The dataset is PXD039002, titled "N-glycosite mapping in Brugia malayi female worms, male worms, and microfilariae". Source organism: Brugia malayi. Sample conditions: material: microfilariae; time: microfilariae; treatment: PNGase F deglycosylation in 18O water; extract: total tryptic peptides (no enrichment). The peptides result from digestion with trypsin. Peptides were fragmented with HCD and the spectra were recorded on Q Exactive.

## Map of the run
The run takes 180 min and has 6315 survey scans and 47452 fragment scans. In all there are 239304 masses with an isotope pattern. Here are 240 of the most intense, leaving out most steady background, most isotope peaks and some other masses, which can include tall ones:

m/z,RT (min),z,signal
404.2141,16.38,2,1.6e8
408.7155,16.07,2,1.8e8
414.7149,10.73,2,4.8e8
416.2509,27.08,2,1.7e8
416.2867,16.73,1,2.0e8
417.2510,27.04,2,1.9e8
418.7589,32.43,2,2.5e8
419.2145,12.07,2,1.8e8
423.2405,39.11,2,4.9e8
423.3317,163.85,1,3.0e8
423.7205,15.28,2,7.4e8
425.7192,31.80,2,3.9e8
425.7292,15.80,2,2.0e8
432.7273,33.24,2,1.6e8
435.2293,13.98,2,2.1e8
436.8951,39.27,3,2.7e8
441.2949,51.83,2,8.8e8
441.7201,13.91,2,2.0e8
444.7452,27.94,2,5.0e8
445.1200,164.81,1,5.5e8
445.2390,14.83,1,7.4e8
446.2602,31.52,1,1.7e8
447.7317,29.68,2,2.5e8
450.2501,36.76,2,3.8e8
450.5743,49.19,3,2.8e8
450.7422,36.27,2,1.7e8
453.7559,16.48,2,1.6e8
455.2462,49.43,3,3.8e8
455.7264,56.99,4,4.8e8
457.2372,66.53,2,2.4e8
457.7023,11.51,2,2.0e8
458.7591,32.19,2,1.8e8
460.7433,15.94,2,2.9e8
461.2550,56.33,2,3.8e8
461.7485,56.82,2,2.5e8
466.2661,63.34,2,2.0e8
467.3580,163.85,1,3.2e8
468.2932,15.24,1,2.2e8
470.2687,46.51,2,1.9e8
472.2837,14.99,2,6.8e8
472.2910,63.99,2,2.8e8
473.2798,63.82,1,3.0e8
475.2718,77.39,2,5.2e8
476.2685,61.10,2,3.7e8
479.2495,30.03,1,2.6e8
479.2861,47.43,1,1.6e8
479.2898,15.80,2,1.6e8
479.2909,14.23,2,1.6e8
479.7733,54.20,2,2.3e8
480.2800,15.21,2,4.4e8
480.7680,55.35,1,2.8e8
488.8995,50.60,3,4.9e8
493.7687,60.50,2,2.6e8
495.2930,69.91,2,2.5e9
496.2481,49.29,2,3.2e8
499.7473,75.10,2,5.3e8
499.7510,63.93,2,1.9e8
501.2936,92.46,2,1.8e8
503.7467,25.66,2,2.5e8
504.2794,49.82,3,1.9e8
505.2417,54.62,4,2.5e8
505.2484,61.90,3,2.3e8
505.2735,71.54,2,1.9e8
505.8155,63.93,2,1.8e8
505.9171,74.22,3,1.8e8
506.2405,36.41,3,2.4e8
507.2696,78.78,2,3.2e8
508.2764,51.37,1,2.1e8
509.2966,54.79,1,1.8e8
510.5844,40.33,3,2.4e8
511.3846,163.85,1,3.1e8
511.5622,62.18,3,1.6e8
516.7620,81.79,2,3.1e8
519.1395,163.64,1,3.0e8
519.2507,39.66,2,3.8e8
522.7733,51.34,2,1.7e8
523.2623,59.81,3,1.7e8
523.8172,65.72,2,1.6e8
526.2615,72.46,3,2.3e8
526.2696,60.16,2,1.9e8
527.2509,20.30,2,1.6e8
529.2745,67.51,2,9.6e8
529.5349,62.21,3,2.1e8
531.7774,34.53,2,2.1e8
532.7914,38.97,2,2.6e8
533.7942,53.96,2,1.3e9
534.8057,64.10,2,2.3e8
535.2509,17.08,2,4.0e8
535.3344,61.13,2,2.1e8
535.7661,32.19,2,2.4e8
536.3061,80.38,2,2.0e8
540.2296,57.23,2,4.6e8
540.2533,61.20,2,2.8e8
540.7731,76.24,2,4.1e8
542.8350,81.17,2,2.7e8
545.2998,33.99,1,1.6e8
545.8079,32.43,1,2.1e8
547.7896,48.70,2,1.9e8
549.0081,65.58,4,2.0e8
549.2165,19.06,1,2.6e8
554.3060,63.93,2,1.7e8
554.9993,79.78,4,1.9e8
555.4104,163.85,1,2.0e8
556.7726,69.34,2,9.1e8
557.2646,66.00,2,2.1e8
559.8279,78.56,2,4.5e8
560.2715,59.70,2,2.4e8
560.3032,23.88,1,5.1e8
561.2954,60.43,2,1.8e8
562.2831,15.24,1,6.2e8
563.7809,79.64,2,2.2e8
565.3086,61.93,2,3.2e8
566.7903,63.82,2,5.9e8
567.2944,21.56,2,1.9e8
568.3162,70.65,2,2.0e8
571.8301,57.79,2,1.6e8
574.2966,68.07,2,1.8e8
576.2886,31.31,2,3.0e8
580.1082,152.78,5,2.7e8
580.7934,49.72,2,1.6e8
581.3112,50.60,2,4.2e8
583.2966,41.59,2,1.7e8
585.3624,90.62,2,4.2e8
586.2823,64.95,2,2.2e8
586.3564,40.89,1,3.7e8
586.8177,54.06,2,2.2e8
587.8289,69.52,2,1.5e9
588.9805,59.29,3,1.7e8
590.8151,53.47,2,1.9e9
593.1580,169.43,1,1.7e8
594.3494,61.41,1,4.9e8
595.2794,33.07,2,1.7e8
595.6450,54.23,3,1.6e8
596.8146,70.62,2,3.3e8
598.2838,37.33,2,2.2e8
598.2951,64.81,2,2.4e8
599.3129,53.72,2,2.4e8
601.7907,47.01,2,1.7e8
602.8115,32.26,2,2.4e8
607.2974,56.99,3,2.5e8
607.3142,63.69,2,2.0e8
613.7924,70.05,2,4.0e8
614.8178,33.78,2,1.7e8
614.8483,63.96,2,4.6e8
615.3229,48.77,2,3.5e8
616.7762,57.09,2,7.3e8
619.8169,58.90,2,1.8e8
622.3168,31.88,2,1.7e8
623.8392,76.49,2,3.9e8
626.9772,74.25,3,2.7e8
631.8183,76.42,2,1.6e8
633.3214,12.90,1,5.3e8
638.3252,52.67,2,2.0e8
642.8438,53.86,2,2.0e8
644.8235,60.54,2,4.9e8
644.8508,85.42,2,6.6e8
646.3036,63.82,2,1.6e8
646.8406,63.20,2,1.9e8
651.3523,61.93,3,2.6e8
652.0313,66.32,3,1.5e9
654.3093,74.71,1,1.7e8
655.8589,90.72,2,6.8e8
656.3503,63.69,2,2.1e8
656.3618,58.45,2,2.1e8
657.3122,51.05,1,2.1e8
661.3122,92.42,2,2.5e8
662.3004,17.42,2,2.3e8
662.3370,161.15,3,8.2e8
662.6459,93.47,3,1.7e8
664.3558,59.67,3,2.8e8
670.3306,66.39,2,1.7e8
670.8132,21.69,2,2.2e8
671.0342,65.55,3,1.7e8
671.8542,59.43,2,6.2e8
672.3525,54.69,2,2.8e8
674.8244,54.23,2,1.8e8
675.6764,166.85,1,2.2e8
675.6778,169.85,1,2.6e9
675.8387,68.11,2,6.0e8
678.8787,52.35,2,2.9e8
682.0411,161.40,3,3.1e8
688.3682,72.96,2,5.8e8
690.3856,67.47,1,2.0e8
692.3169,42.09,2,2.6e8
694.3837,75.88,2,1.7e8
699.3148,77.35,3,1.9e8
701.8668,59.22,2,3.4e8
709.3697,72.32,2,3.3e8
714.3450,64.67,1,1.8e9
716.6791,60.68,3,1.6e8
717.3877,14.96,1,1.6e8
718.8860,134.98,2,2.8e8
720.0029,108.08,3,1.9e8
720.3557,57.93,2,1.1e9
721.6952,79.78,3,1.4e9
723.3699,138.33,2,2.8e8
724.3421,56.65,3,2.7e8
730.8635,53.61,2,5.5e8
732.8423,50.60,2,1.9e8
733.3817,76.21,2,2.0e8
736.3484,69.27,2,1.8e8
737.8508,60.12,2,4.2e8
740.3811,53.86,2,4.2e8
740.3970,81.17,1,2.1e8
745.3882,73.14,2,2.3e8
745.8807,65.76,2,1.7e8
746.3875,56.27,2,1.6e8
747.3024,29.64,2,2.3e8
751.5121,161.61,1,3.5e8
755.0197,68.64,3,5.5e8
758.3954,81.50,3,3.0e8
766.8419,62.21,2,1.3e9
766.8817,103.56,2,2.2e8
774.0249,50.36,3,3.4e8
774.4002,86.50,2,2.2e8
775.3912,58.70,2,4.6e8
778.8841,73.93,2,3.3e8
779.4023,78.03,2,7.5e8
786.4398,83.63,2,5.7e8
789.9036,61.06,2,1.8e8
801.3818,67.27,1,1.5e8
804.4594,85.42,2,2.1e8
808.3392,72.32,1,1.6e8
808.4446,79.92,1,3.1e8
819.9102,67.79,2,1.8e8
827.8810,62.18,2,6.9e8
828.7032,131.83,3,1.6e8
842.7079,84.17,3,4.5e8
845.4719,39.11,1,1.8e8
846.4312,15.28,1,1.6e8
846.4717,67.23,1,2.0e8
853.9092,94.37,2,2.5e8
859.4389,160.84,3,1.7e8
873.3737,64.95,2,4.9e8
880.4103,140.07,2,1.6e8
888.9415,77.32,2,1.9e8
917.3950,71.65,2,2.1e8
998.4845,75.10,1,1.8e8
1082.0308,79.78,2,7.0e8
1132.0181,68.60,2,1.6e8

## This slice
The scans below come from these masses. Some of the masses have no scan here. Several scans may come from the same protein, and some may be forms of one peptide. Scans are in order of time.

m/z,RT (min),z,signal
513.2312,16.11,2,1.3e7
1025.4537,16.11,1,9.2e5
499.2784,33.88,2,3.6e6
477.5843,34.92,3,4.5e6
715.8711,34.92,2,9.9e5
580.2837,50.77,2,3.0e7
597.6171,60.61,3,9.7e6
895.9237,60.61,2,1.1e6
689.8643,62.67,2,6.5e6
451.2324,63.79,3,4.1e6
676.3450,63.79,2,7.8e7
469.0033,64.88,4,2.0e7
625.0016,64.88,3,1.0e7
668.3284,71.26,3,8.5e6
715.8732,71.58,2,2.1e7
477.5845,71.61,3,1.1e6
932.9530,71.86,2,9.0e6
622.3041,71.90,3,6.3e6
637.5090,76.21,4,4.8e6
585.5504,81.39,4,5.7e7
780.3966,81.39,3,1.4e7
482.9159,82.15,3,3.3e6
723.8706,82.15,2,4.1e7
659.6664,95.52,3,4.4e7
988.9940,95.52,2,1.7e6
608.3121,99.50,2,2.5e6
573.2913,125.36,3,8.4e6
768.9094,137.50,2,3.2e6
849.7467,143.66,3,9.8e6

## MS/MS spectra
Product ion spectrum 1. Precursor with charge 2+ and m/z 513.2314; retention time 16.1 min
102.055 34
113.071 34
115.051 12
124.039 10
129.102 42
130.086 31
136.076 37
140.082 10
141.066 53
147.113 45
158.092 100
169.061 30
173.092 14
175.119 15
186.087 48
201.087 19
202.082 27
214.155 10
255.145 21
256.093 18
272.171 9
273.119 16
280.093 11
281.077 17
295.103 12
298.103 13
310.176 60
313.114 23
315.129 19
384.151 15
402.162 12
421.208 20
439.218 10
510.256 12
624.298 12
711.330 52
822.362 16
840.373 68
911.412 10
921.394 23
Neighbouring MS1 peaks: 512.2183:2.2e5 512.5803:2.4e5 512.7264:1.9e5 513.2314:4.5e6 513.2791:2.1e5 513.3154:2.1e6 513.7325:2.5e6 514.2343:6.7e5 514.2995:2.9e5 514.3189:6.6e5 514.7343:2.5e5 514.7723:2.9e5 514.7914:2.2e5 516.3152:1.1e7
Fragment matches: 102.055 immonium E, 129.102 y1-18, 130.086 y1-17, 136.076 immonium Y, 147.113 y1, 158.092 a2, 169.061 b2-17, 173.092 int AE-28, 186.087 b2, 201.087 int AE, 202.082 int SN, 273.119 int SNA, 298.103 b3-17, 310.176 y2, 315.129 b3, 384.151 b4-18, 402.162 b4, 421.208 y3-18, 439.218 y3, 510.256 y4, 624.298 y5, 711.330 y6, 822.362 y7-18, 840.373 y7, 911.412 y8
Call: NAESNAEYK
Chance of being right: 99%

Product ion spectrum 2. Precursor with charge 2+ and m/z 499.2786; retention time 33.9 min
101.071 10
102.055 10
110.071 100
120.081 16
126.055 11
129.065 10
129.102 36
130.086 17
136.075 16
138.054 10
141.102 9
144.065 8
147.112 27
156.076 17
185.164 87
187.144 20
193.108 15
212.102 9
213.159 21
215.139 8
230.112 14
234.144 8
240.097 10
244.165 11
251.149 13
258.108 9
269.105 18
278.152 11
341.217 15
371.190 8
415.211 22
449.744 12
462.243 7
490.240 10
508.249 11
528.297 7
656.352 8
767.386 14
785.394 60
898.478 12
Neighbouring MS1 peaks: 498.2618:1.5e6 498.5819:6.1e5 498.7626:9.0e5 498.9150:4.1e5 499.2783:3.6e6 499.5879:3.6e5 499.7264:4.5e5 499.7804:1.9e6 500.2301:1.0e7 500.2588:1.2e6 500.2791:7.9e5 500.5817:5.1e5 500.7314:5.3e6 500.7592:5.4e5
Fragment matches: 101.071 immonium Q, 102.055 immonium E, 110.071 immonium H, 129.102 y1-18, 130.086 y1-17, 147.112 y1, 185.164 a2, 213.159 b2, 230.112 int EQ-28, 240.097 int EQ-18, 251.149 int LH, 258.108 int EQ, 269.105 int HM, 278.152 y2, 371.190 int IEQ, 415.211 y3, 449.744 y7^2+, 508.249 int EQLH, 528.297 y4, 656.352 y5, 767.386 y6-18, 785.394 y6, 898.478 y7
Call: VIEQLHMK
Chance of being right: 99%

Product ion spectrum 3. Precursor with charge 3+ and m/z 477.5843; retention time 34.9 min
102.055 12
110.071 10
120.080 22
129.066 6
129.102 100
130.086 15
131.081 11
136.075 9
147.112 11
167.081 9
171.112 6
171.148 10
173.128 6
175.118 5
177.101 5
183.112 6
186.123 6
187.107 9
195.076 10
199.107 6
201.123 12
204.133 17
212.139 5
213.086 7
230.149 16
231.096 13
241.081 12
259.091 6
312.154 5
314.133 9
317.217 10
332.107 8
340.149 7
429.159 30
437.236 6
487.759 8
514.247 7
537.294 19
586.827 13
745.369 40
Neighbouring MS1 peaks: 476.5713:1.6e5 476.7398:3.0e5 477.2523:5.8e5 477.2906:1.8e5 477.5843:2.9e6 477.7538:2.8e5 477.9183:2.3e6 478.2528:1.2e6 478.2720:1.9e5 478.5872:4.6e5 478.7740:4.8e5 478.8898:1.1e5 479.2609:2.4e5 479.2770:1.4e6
Fragment matches: 102.055 a1, 129.102 y1-18, 130.086 y1-17, 147.112 y1, 186.123 y2-18, 187.107 y2-17, 204.133 y2, 231.096 a2, 241.081 b2-18, 259.091 b2, 314.133 int PTD, 317.217 y3, 332.107 int TDD, 340.149 b3-18, 429.159 int PTDD, 437.236 y8^2+, 487.759 y9^2+, 537.294 y10^2+, 586.827 y11^2+, 745.369 y7
Call: EEVVTKPTDDIGK
Chance of being right: 99%

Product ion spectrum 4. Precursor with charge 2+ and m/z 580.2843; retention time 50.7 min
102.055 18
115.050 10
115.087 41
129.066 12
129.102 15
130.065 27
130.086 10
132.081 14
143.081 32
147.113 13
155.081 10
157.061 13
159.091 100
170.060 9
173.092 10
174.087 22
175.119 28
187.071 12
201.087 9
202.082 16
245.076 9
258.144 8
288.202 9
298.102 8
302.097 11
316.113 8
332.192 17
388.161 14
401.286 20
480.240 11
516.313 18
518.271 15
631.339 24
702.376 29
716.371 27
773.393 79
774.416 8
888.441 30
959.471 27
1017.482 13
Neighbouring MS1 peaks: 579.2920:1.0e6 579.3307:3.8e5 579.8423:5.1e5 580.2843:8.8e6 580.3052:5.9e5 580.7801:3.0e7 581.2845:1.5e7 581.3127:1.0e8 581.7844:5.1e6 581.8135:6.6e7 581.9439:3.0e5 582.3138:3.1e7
Fragment matches: 102.055 immonium E, 115.087 a2, 143.081 b2, 175.119 y1, 288.202 y2, 298.102 int AED-18, 302.097 int ADD, 316.113 int AED, 401.286 y3, 516.313 y4, 631.339 y5, 702.376 y6, 888.441 y8, 1017.482 y9
Call: AAEDAADDILR
Chance of being right: 99%
Probably mixed in: NSWGPTWGQK (2+), giving 147.113 y1, 202.082 b2, 332.192 y3, 388.161 b3, 518.271 y4, 716.371 y6, 773.393 y7, 959.471 y8

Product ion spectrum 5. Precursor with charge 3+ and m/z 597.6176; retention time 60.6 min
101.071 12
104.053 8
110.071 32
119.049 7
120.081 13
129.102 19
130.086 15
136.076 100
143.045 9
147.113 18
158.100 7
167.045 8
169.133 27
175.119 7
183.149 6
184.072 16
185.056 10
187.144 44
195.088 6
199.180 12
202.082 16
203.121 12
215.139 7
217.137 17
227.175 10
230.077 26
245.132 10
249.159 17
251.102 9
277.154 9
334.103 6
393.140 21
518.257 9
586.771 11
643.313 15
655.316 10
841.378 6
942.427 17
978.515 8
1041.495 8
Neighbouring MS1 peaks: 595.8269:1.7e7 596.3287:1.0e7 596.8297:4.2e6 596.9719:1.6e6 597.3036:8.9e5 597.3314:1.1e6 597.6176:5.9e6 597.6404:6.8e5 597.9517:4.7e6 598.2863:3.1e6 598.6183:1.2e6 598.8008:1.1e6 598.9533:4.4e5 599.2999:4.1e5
Fragment matches: 104.053 immonium M, 110.071 immonium H, 129.102 y1-18, 130.086 y1-17, 136.076 immonium Y, 147.113 y1, 195.088 int HG, 199.180 int IL-28, 202.082 a2, 217.137 int LM-28, 227.175 int IL, 230.077 b2, 245.132 int LM, 249.159 int YI-28, 277.154 int YI, 393.140 b3, 518.257 y5, 586.771 y11^2+, 643.313 y12^2+, 655.316 y6, 841.378 y8, 942.427 y9, 1041.495 y10
Call: NDYILMVTADHGNAEK
Chance of being right: 99%

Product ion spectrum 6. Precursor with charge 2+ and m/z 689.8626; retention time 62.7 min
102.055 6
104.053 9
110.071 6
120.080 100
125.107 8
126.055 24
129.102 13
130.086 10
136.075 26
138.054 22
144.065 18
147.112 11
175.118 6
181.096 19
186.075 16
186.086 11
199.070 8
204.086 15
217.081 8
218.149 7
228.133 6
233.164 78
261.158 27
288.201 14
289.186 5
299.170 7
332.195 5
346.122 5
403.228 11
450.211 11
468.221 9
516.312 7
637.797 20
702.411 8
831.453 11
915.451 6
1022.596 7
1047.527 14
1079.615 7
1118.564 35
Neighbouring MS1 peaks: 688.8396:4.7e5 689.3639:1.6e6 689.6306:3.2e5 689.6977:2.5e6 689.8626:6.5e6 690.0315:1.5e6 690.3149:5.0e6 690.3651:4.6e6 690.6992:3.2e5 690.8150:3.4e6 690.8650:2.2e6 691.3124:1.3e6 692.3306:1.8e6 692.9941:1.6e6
Fragment matches: 102.055 immonium E, 120.080 immonium F, 129.102 y1-18, 130.086 y1-17, 147.112 y1, 186.086 int NA, 199.070 int SE-18, 217.081 int SE, 218.149 y2, 228.133 int IN, 233.164 a2, 261.158 b2, 289.186 y3, 299.170 int INA, 332.195 b3, 346.122 int SEE, 403.228 y4, 516.312 y5, 702.411 y7, 831.453 y8, 1047.527 y10, 1118.564 y11
Call: FIASEESVINAAK
Chance of being right: 99%

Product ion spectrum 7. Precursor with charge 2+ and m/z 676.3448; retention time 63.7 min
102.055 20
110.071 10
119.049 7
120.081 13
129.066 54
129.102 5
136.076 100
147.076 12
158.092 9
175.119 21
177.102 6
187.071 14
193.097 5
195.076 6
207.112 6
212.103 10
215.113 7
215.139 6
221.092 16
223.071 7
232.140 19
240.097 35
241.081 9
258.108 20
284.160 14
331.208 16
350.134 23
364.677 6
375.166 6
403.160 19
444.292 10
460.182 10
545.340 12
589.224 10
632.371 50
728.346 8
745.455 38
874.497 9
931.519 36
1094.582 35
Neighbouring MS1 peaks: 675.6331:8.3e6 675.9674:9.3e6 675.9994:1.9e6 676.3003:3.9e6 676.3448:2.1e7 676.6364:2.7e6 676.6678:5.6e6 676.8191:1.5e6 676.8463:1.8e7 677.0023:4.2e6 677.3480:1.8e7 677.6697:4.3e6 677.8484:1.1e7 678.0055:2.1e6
Fragment matches: 102.055 a1, 136.076 immonium Y, 158.092 y1-17, 175.119 y1, 187.071 int GE, 193.097 int YG-28, 215.113 y2-17, 215.139 int TI, 221.092 int YG, 232.140 y2, 240.097 b2-18, 241.081 b2-17, 258.108 b2, 331.208 y3, 350.134 int YGE, 403.160 b3-18, 444.292 y4, 460.182 b4-18, 545.340 y5, 589.224 b5-18, 632.371 y6, 745.455 y7, 874.497 y8, 931.519 y9, 1094.582 y10
Call: EQYGEISTIVGR
Chance of being right: 99%

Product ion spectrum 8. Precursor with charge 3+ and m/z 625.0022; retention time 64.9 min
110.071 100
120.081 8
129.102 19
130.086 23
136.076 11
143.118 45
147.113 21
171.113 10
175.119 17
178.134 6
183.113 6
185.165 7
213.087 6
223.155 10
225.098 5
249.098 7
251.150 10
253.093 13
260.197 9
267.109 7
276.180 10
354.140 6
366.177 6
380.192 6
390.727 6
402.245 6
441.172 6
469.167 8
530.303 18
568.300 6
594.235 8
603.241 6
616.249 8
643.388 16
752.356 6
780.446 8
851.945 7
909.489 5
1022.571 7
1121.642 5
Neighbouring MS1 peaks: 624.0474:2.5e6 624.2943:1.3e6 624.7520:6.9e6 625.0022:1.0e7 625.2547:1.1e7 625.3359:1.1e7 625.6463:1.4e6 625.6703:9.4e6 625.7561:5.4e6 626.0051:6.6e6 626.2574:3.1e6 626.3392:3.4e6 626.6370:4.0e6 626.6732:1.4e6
Fragment matches: 110.071 immonium H, 143.118 a2, 171.113 b2, 175.119 y1, 223.155 int HL-28, 225.098 int DH-28, 249.098 int EH-18, 251.150 int HL, 253.093 int DH, 267.109 int EH, 354.140 int TDH, 366.177 int DHL, 380.192 int IEH, 390.727 y6^2+, 402.245 y3, 469.167 int DTDH, 530.303 y4, 568.300 y14^3+, 643.388 y5, 752.356 b7, 780.446 y6, 851.945 y14^2+, 909.489 y7, 1022.571 y8, 1121.642 y9
Call: GLDTDHLVIEHIQVQR
Chance of being right: 99%

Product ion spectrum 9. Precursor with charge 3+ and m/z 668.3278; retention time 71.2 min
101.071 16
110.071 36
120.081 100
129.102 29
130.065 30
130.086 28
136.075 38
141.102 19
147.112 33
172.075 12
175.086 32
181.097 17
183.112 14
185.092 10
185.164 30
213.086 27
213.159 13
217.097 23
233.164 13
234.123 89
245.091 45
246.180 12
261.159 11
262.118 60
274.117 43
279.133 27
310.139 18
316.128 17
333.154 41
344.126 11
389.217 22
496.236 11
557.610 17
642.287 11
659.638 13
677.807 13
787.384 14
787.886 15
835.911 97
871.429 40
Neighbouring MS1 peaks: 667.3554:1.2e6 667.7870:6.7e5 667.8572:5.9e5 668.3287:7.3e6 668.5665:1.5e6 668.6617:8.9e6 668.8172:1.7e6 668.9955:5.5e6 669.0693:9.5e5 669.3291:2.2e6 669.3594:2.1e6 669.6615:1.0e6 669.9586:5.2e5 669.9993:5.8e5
Fragment matches: 110.071 immonium H, 120.081 immonium F, 129.102 y1-18, 130.086 y1-17, 136.075 immonium Y, 147.112 y1, 185.092 int PD-28, 213.086 int PD, 234.123 a2, 245.091 b2-17, 246.180 y2, 262.118 b2, 310.139 int PPD, 316.128 b3-17, 333.154 b3, 344.126 int PDM, 557.610 y16^3+, 642.287 b6, 787.384 y15^2+, 787.886 y15^2+ 13C, 835.911 y16^2+, 871.429 y17^2+
Call: NFAPPDMVGHTGVYEAAVK
Chance of being right: 90%

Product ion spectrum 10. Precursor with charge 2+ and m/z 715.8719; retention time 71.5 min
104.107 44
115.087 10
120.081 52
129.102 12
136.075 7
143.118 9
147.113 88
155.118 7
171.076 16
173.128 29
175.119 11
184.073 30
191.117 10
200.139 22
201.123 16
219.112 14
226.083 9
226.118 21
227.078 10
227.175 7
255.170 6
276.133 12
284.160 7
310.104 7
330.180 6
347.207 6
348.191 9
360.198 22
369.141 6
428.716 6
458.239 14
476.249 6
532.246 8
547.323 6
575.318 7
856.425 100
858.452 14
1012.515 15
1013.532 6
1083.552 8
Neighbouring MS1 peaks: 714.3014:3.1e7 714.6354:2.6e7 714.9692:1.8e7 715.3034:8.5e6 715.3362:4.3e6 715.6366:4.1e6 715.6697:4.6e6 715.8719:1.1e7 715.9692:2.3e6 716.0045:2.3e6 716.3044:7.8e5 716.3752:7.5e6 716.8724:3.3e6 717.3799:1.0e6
Fragment matches: 120.081 immonium F, 173.128 a2, 175.119 y1, 191.117 int FA-28, 201.123 b2, 219.112 int FA, 226.118 int PQ, 276.133 int FAG, 330.180 b3-18, 348.191 b3, 360.198 y3, 428.716 y8^2+, 458.239 b5-18, 476.249 b5, 532.246 y5, 547.323 a6, 575.318 b6, 856.425 y8, 1012.515 y10, 1083.552 y11
Call: SLFAGVPQVGDANR
Chance of being right: 99%

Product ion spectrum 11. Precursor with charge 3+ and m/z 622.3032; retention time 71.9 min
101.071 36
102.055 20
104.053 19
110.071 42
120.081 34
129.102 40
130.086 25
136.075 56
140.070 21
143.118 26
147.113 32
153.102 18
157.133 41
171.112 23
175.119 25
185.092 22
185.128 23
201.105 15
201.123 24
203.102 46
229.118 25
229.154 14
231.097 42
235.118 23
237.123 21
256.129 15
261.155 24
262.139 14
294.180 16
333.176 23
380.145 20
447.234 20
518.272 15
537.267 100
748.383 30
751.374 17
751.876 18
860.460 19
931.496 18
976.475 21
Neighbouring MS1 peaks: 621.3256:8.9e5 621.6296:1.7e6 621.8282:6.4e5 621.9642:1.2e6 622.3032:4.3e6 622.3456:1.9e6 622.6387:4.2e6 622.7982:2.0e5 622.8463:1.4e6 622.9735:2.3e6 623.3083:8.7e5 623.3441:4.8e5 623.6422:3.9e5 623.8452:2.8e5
Fragment matches: 102.055 immonium E, 104.053 immonium M, 129.102 y1-18, 130.086 y1-17, 136.075 immonium Y, 143.118 a2, 147.113 y1, 153.102 b2-18, 171.112 b2, 262.139 y2, 333.176 y3, 380.145 int TYD, 537.267 y11^2+, 748.383 y8, 976.475 y10
Call: VATYDLEPPMSSAAVADK
Chance of being right: 90%

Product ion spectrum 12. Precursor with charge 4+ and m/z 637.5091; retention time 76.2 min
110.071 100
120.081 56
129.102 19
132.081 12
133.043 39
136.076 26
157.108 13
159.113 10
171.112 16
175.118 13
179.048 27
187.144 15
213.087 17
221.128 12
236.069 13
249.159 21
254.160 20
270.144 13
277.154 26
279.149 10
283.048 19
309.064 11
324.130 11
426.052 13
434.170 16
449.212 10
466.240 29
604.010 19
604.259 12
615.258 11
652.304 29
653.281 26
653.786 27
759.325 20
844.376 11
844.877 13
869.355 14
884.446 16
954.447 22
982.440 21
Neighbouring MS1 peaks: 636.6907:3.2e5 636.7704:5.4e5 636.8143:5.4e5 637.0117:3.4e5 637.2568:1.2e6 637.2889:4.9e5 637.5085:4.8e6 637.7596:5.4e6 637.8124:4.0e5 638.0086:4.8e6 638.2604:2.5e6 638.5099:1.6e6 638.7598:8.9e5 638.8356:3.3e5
Fragment matches: none made
Call: unidentified

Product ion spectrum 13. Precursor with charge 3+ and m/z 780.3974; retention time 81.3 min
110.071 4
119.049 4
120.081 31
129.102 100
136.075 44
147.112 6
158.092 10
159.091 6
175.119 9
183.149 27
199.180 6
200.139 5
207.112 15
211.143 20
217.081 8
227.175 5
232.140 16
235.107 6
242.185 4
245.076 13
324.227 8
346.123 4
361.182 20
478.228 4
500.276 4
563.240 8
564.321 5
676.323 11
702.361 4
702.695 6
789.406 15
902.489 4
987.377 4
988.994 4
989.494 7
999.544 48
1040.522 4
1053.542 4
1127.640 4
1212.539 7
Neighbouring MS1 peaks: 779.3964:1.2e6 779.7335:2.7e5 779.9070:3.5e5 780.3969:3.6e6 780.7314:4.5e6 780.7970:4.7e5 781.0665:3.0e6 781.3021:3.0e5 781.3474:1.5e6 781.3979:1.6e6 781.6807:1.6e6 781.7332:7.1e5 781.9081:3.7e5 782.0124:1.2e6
Fragment matches: 120.081 immonium F, 136.075 immonium Y, 158.092 y1-17, 175.119 y1, 183.149 int PI-28, 199.180 int II-28, 200.139 int AK, 207.112 a2, 211.143 int PI, 217.081 int TD, 227.175 int II, 232.140 y2, 235.107 b2, 242.185 int LK, 245.076 int DE, 324.227 int PII, 346.123 int DET, 361.182 y3, 478.228 b4, 500.276 y9^2+, 563.240 y5, 564.321 y10^2+, 676.323 y6, 702.361 y18^3+, 702.695 y18^3+ 13C, 789.406 y7, 902.489 y8, 988.994 y17^2+, 989.494 y17^2+ 13C, 999.544 y9, 1127.640 y10, 1212.539 b10
Call: YAKDETDEFLKPIILSDEGR
Chance of being right: 99%

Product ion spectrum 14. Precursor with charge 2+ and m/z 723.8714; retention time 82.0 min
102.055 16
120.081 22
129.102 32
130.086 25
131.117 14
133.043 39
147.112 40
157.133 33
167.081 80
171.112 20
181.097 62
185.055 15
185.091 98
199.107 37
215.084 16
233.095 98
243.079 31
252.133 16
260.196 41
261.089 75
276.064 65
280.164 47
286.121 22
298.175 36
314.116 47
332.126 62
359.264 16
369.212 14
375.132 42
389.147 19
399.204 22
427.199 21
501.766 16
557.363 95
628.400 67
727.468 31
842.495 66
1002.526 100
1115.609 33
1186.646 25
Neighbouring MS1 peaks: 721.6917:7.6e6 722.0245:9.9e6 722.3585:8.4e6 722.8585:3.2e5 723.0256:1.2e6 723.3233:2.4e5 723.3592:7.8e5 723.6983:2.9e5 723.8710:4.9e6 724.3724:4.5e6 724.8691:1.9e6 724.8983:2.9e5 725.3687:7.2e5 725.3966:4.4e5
Fragment matches: 102.055 a1, 129.102 y1-18, 130.086 y1-17, 133.043 immonium C(cam), 147.112 y1, 171.112 int VA, 181.097 int PT-18, 199.107 int PT, 233.095 a2, 243.079 b2-18, 260.196 y2, 261.089 b2, 276.064 int C(cam)D, 280.164 int PTV-18, 298.175 int PTV, 314.116 b3-18, 332.126 b3, 359.264 y3, 369.212 int VAPT, 375.132 int C(cam)DV, 389.147 int LC(cam)D, 427.199 b4-18, 501.766 y9^2+, 557.363 y5, 628.400 y6, 727.468 y7, 842.495 y8, 1002.526 y9, 1115.609 y10, 1186.646 y11
Call: EMALC(cam)DVAPTVLK
Chance of being right: 99%

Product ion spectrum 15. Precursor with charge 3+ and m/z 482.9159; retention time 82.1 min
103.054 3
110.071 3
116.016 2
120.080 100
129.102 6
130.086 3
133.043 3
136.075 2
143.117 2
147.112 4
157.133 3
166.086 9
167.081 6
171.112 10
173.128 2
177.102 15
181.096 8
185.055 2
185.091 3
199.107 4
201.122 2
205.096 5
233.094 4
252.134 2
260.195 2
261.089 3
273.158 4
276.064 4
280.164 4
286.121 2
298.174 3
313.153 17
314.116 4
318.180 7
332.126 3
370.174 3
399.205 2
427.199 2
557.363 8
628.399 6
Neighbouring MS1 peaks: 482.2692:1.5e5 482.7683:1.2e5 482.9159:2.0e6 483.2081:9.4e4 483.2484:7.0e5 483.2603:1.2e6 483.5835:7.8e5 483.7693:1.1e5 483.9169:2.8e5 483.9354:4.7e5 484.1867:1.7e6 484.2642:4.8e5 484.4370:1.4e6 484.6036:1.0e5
The same neutral mass as scan 14, in a different charge state and at about the same time. Shared peaks include that scan's b2, b3, y1, y2, y5 and y6.
Fragment matches: 129.102 y1-18, 130.086 y1-17, 133.043 immonium C(cam), 147.112 y1, 233.094 a2, 260.195 y2, 261.089 b2, 314.116 b3-18, 332.126 b3, 427.199 b4-18, 557.363 y5, 628.399 y6
Call: EMALC(cam)DVAPTVLK
Chance of being right: 90%

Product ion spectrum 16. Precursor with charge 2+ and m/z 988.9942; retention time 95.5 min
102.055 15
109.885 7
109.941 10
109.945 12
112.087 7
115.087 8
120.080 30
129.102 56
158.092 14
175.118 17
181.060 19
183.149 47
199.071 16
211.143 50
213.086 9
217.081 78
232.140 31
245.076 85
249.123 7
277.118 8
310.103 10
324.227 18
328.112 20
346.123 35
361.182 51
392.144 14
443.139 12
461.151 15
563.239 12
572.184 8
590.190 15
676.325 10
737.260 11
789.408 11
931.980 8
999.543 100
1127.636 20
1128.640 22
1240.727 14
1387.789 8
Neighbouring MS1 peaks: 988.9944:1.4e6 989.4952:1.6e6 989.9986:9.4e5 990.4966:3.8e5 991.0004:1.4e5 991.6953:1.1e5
Compared with scan 13, this peptide measures about 362.20 Da lighter. The peaks in common include scan 13's y1, y2, y3, y5, y6, y7, y9 and y10.
Fragment matches: 102.055 immonium E, 112.087 immonium R-17, 120.080 immonium F, 158.092 y1-17, 175.118 y1, 183.149 int PI-28, 211.143 int PI, 217.081 a2, 232.140 y2, 245.076 b2, 249.123 int EF-28, 277.118 int EF, 324.227 int PII, 328.112 b3-18, 346.123 b3, 361.182 y3, 392.144 int DEF, 443.139 b4-18, 461.151 b4, 563.239 y5, 572.184 b5-18, 590.190 b5, 676.325 y6, 737.260 b6, 789.408 y7, 999.543 y9, 1127.636 y10, 1128.640 y10 13C, 1240.727 y11, 1387.789 y12
Call: DETDEFLKPIILSDEGR
Chance of being right: 99%

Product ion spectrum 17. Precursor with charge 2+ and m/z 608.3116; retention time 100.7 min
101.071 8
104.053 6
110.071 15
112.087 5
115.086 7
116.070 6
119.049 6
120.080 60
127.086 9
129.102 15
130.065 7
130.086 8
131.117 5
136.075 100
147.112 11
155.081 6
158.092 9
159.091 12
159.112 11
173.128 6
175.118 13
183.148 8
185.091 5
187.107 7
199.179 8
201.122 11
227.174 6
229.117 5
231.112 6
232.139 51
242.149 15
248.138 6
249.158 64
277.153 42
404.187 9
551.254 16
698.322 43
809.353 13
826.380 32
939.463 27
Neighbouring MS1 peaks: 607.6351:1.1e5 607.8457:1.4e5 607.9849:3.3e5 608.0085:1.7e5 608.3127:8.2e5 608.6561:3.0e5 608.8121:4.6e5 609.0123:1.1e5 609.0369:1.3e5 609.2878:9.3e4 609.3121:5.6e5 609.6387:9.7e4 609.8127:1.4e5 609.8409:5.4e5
Fragment matches: 101.071 immonium Q, 112.087 immonium R-17, 120.080 immonium F, 136.075 immonium Y, 158.092 y1-17, 175.118 y1, 232.139 y2, 242.149 int IQ, 249.158 a2, 277.153 b2, 404.187 y4, 551.254 y5, 698.322 y6, 809.353 y7-17, 826.380 y7, 939.463 y8
Call: LYIQFFGDGR
Chance of being right: 99%

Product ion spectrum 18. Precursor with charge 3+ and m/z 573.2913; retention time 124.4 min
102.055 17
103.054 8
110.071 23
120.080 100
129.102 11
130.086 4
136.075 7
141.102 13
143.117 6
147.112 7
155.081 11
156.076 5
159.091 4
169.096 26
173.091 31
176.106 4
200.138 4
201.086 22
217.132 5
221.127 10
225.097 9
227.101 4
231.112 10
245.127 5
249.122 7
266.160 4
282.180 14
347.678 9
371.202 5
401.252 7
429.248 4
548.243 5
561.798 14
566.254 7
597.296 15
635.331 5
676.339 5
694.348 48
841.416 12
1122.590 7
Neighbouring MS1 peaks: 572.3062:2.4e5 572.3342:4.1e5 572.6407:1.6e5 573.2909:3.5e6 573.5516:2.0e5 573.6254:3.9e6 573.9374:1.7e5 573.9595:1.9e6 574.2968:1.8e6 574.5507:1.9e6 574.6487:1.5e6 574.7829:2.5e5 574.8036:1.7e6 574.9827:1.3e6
Fragment matches: 102.055 immonium E, 110.071 immonium H, 120.080 immonium F, 129.102 y1-18, 130.086 y1-17, 141.102 int PA-28, 147.112 y1, 169.096 int PA, 173.091 a2, 201.086 b2, 217.132 int FP-28, 221.127 int FT-28, 225.097 int SH, 227.101 int PE, 231.112 int FT-18, 245.127 int FP, 249.122 int FT, 266.160 y2-18, 282.180 int PAL, 347.678 y6^2+, 371.202 y3, 429.248 int FPAL, 548.243 int PPESH, 561.798 y10^2+, 597.296 y5, 635.331 y11^2+, 676.339 y6-18, 694.348 y6, 841.416 y7, 1122.590 y10
Call: AEFTFPALFPPESHK
Chance of being right: 99%

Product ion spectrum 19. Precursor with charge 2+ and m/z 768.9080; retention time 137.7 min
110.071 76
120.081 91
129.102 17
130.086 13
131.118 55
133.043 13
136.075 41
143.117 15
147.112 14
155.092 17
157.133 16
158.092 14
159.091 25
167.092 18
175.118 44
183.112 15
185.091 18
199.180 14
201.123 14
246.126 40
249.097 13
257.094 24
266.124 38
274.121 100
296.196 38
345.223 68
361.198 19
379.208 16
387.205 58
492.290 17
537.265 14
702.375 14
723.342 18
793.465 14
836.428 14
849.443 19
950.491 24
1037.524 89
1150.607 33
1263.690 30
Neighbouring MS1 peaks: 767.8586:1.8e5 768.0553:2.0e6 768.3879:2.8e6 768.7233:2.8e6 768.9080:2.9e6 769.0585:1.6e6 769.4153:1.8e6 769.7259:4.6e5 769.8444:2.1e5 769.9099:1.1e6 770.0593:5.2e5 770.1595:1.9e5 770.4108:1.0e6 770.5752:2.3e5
Fragment matches: 120.081 immonium F, 133.043 immonium C(cam), 158.092 y1-17, 175.118 y1, 183.112 int IS-18, 201.123 int IS, 246.126 a2, 274.121 b2, 345.223 y3, 387.205 b3, 702.375 y6, 849.443 y7, 950.491 y8, 1037.524 y9, 1150.607 y10, 1263.690 y11
Call: LC(cam)LISTFIEDGIR
Chance of being right: 98%
Probably mixed in: HQLIYDPIGTNDVIWNFEK (3+), giving 147.112 y1, 266.124 b2, 379.208 b3, 492.290 b4, 537.265 y4, 723.342 y5, 836.428 y6

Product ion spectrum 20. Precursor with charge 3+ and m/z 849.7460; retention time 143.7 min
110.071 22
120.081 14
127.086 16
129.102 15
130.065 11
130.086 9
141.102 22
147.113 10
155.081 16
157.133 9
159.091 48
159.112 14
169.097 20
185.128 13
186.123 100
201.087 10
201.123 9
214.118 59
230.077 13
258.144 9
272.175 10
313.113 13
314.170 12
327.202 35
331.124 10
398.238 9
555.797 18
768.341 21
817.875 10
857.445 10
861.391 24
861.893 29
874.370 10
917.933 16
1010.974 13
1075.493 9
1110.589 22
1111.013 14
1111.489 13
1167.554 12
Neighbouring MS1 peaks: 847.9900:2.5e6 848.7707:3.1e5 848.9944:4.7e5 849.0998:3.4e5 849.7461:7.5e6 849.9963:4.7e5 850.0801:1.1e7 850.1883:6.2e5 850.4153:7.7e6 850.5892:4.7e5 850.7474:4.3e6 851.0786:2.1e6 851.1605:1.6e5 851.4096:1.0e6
Fragment matches: 110.071 immonium H, 120.081 immonium F, 129.102 y1-18, 130.086 y1-17, 147.113 y1, 157.133 int LA-28, 159.091 immonium W, 185.128 int LA, 186.123 a2, 201.087 int AE, 201.123 int LS, 214.118 b2, 258.144 y2-18, 314.170 int LAE, 327.202 b3, 398.238 b4, 768.341 y13^2+, 817.875 y14^2+, 861.391 y15^2+, 861.893 y15^2+ 13C, 874.370 y7, 917.933 y16^2+, 1010.974 y17^2+, 1075.493 y18^2+, 1111.013 y19^2+, 1167.554 y20^2+
Call: NVLAEWLSVN(deam)GLTQFHC(cam)AETEK
Chance of being right: 80%

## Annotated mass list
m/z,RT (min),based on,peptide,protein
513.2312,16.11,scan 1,NAESNAEYK,bma-rpl-17
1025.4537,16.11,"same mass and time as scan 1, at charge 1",NAESNAEYK,bma-rpl-17
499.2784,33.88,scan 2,VIEQLHMK,ipgm-1
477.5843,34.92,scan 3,EEVVTKPTDDIGK,bma-rpl-17
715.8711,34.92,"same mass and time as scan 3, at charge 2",EEVVTKPTDDIGK,bma-rpl-17
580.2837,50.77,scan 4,AAEDAADDILR,Bma-sft-4
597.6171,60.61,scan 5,NDYILMVTADHGNAEK,ipgm-1
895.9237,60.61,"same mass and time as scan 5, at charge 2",NDYILMVTADHGNAEK,ipgm-1
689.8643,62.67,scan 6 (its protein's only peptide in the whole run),FIASEESVINAAK,bma-pfd-5 (rests on one peptide)
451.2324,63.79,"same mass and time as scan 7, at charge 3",EQYGEISTIVGR,ipgm-1
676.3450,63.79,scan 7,EQYGEISTIVGR,ipgm-1
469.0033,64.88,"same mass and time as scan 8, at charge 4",GLDTDHLVIEHIQVQR,bma-rpl-17
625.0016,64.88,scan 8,GLDTDHLVIEHIQVQR,bma-rpl-17
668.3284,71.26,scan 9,NFAPPDMVGHTGVYEAAVK,ipgm-1
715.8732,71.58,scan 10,SLFAGVPQVGDANR,Bma-sft-4
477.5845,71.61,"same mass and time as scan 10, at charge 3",SLFAGVPQVGDANR,Bma-sft-4
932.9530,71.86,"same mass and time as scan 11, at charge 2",VATYDLEPPMSSAAVADK,ipgm-1
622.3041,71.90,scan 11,VATYDLEPPMSSAAVADK,ipgm-1
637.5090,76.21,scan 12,no label,-
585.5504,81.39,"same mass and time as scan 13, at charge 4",YAKDETDEFLKPIILSDEGR,ipgm-1
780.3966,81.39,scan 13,YAKDETDEFLKPIILSDEGR,ipgm-1
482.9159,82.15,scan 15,EMALC(cam)DVAPTVLK,ipgm-1
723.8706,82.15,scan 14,EMALC(cam)DVAPTVLK,ipgm-1
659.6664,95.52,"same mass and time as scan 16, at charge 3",DETDEFLKPIILSDEGR,ipgm-1
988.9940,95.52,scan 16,DETDEFLKPIILSDEGR,ipgm-1
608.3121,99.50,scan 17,LYIQFFGDGR,ipgm-1
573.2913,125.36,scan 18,AEFTFPALFPPESHK,ipgm-1
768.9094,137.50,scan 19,LC(cam)LISTFIEDGIR,Bma-sft-4
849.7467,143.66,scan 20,NVLAEWLSVN(deam)GLTQFHC(cam)AETEK (uncertain),"ipgm-1, if the peptide is right"

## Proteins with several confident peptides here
- Scans 1, 3 and 8: 3 peptides of Large ribosomal subunit protein uL22 (bma-rpl-17, A0A0K0JP61). These scans cover residues 99-123 and 156-168 of its 186 residues.
- Scans 2, 5, 7, 9, 11, 13, 14, 15, 16, 17 and 18: 10 peptides of 2,3-bisphosphoglycerate-independent phosphoglycerate mutase (ipgm-1, Q4VWF8). These scans cover residues 145-154, 175-186, 227-246, 298-312, 363-388, 396-414, 433-448 and 484-496 of its 515 residues. Scan 20 may belong here too.
- Scans 4, 10 and 19: 3 peptides of BMA-SFT-4 (Bma-sft-4, A0A4E9F1S6). These scans cover residues 26-36, 48-60 and 157-170 of its 287 residues.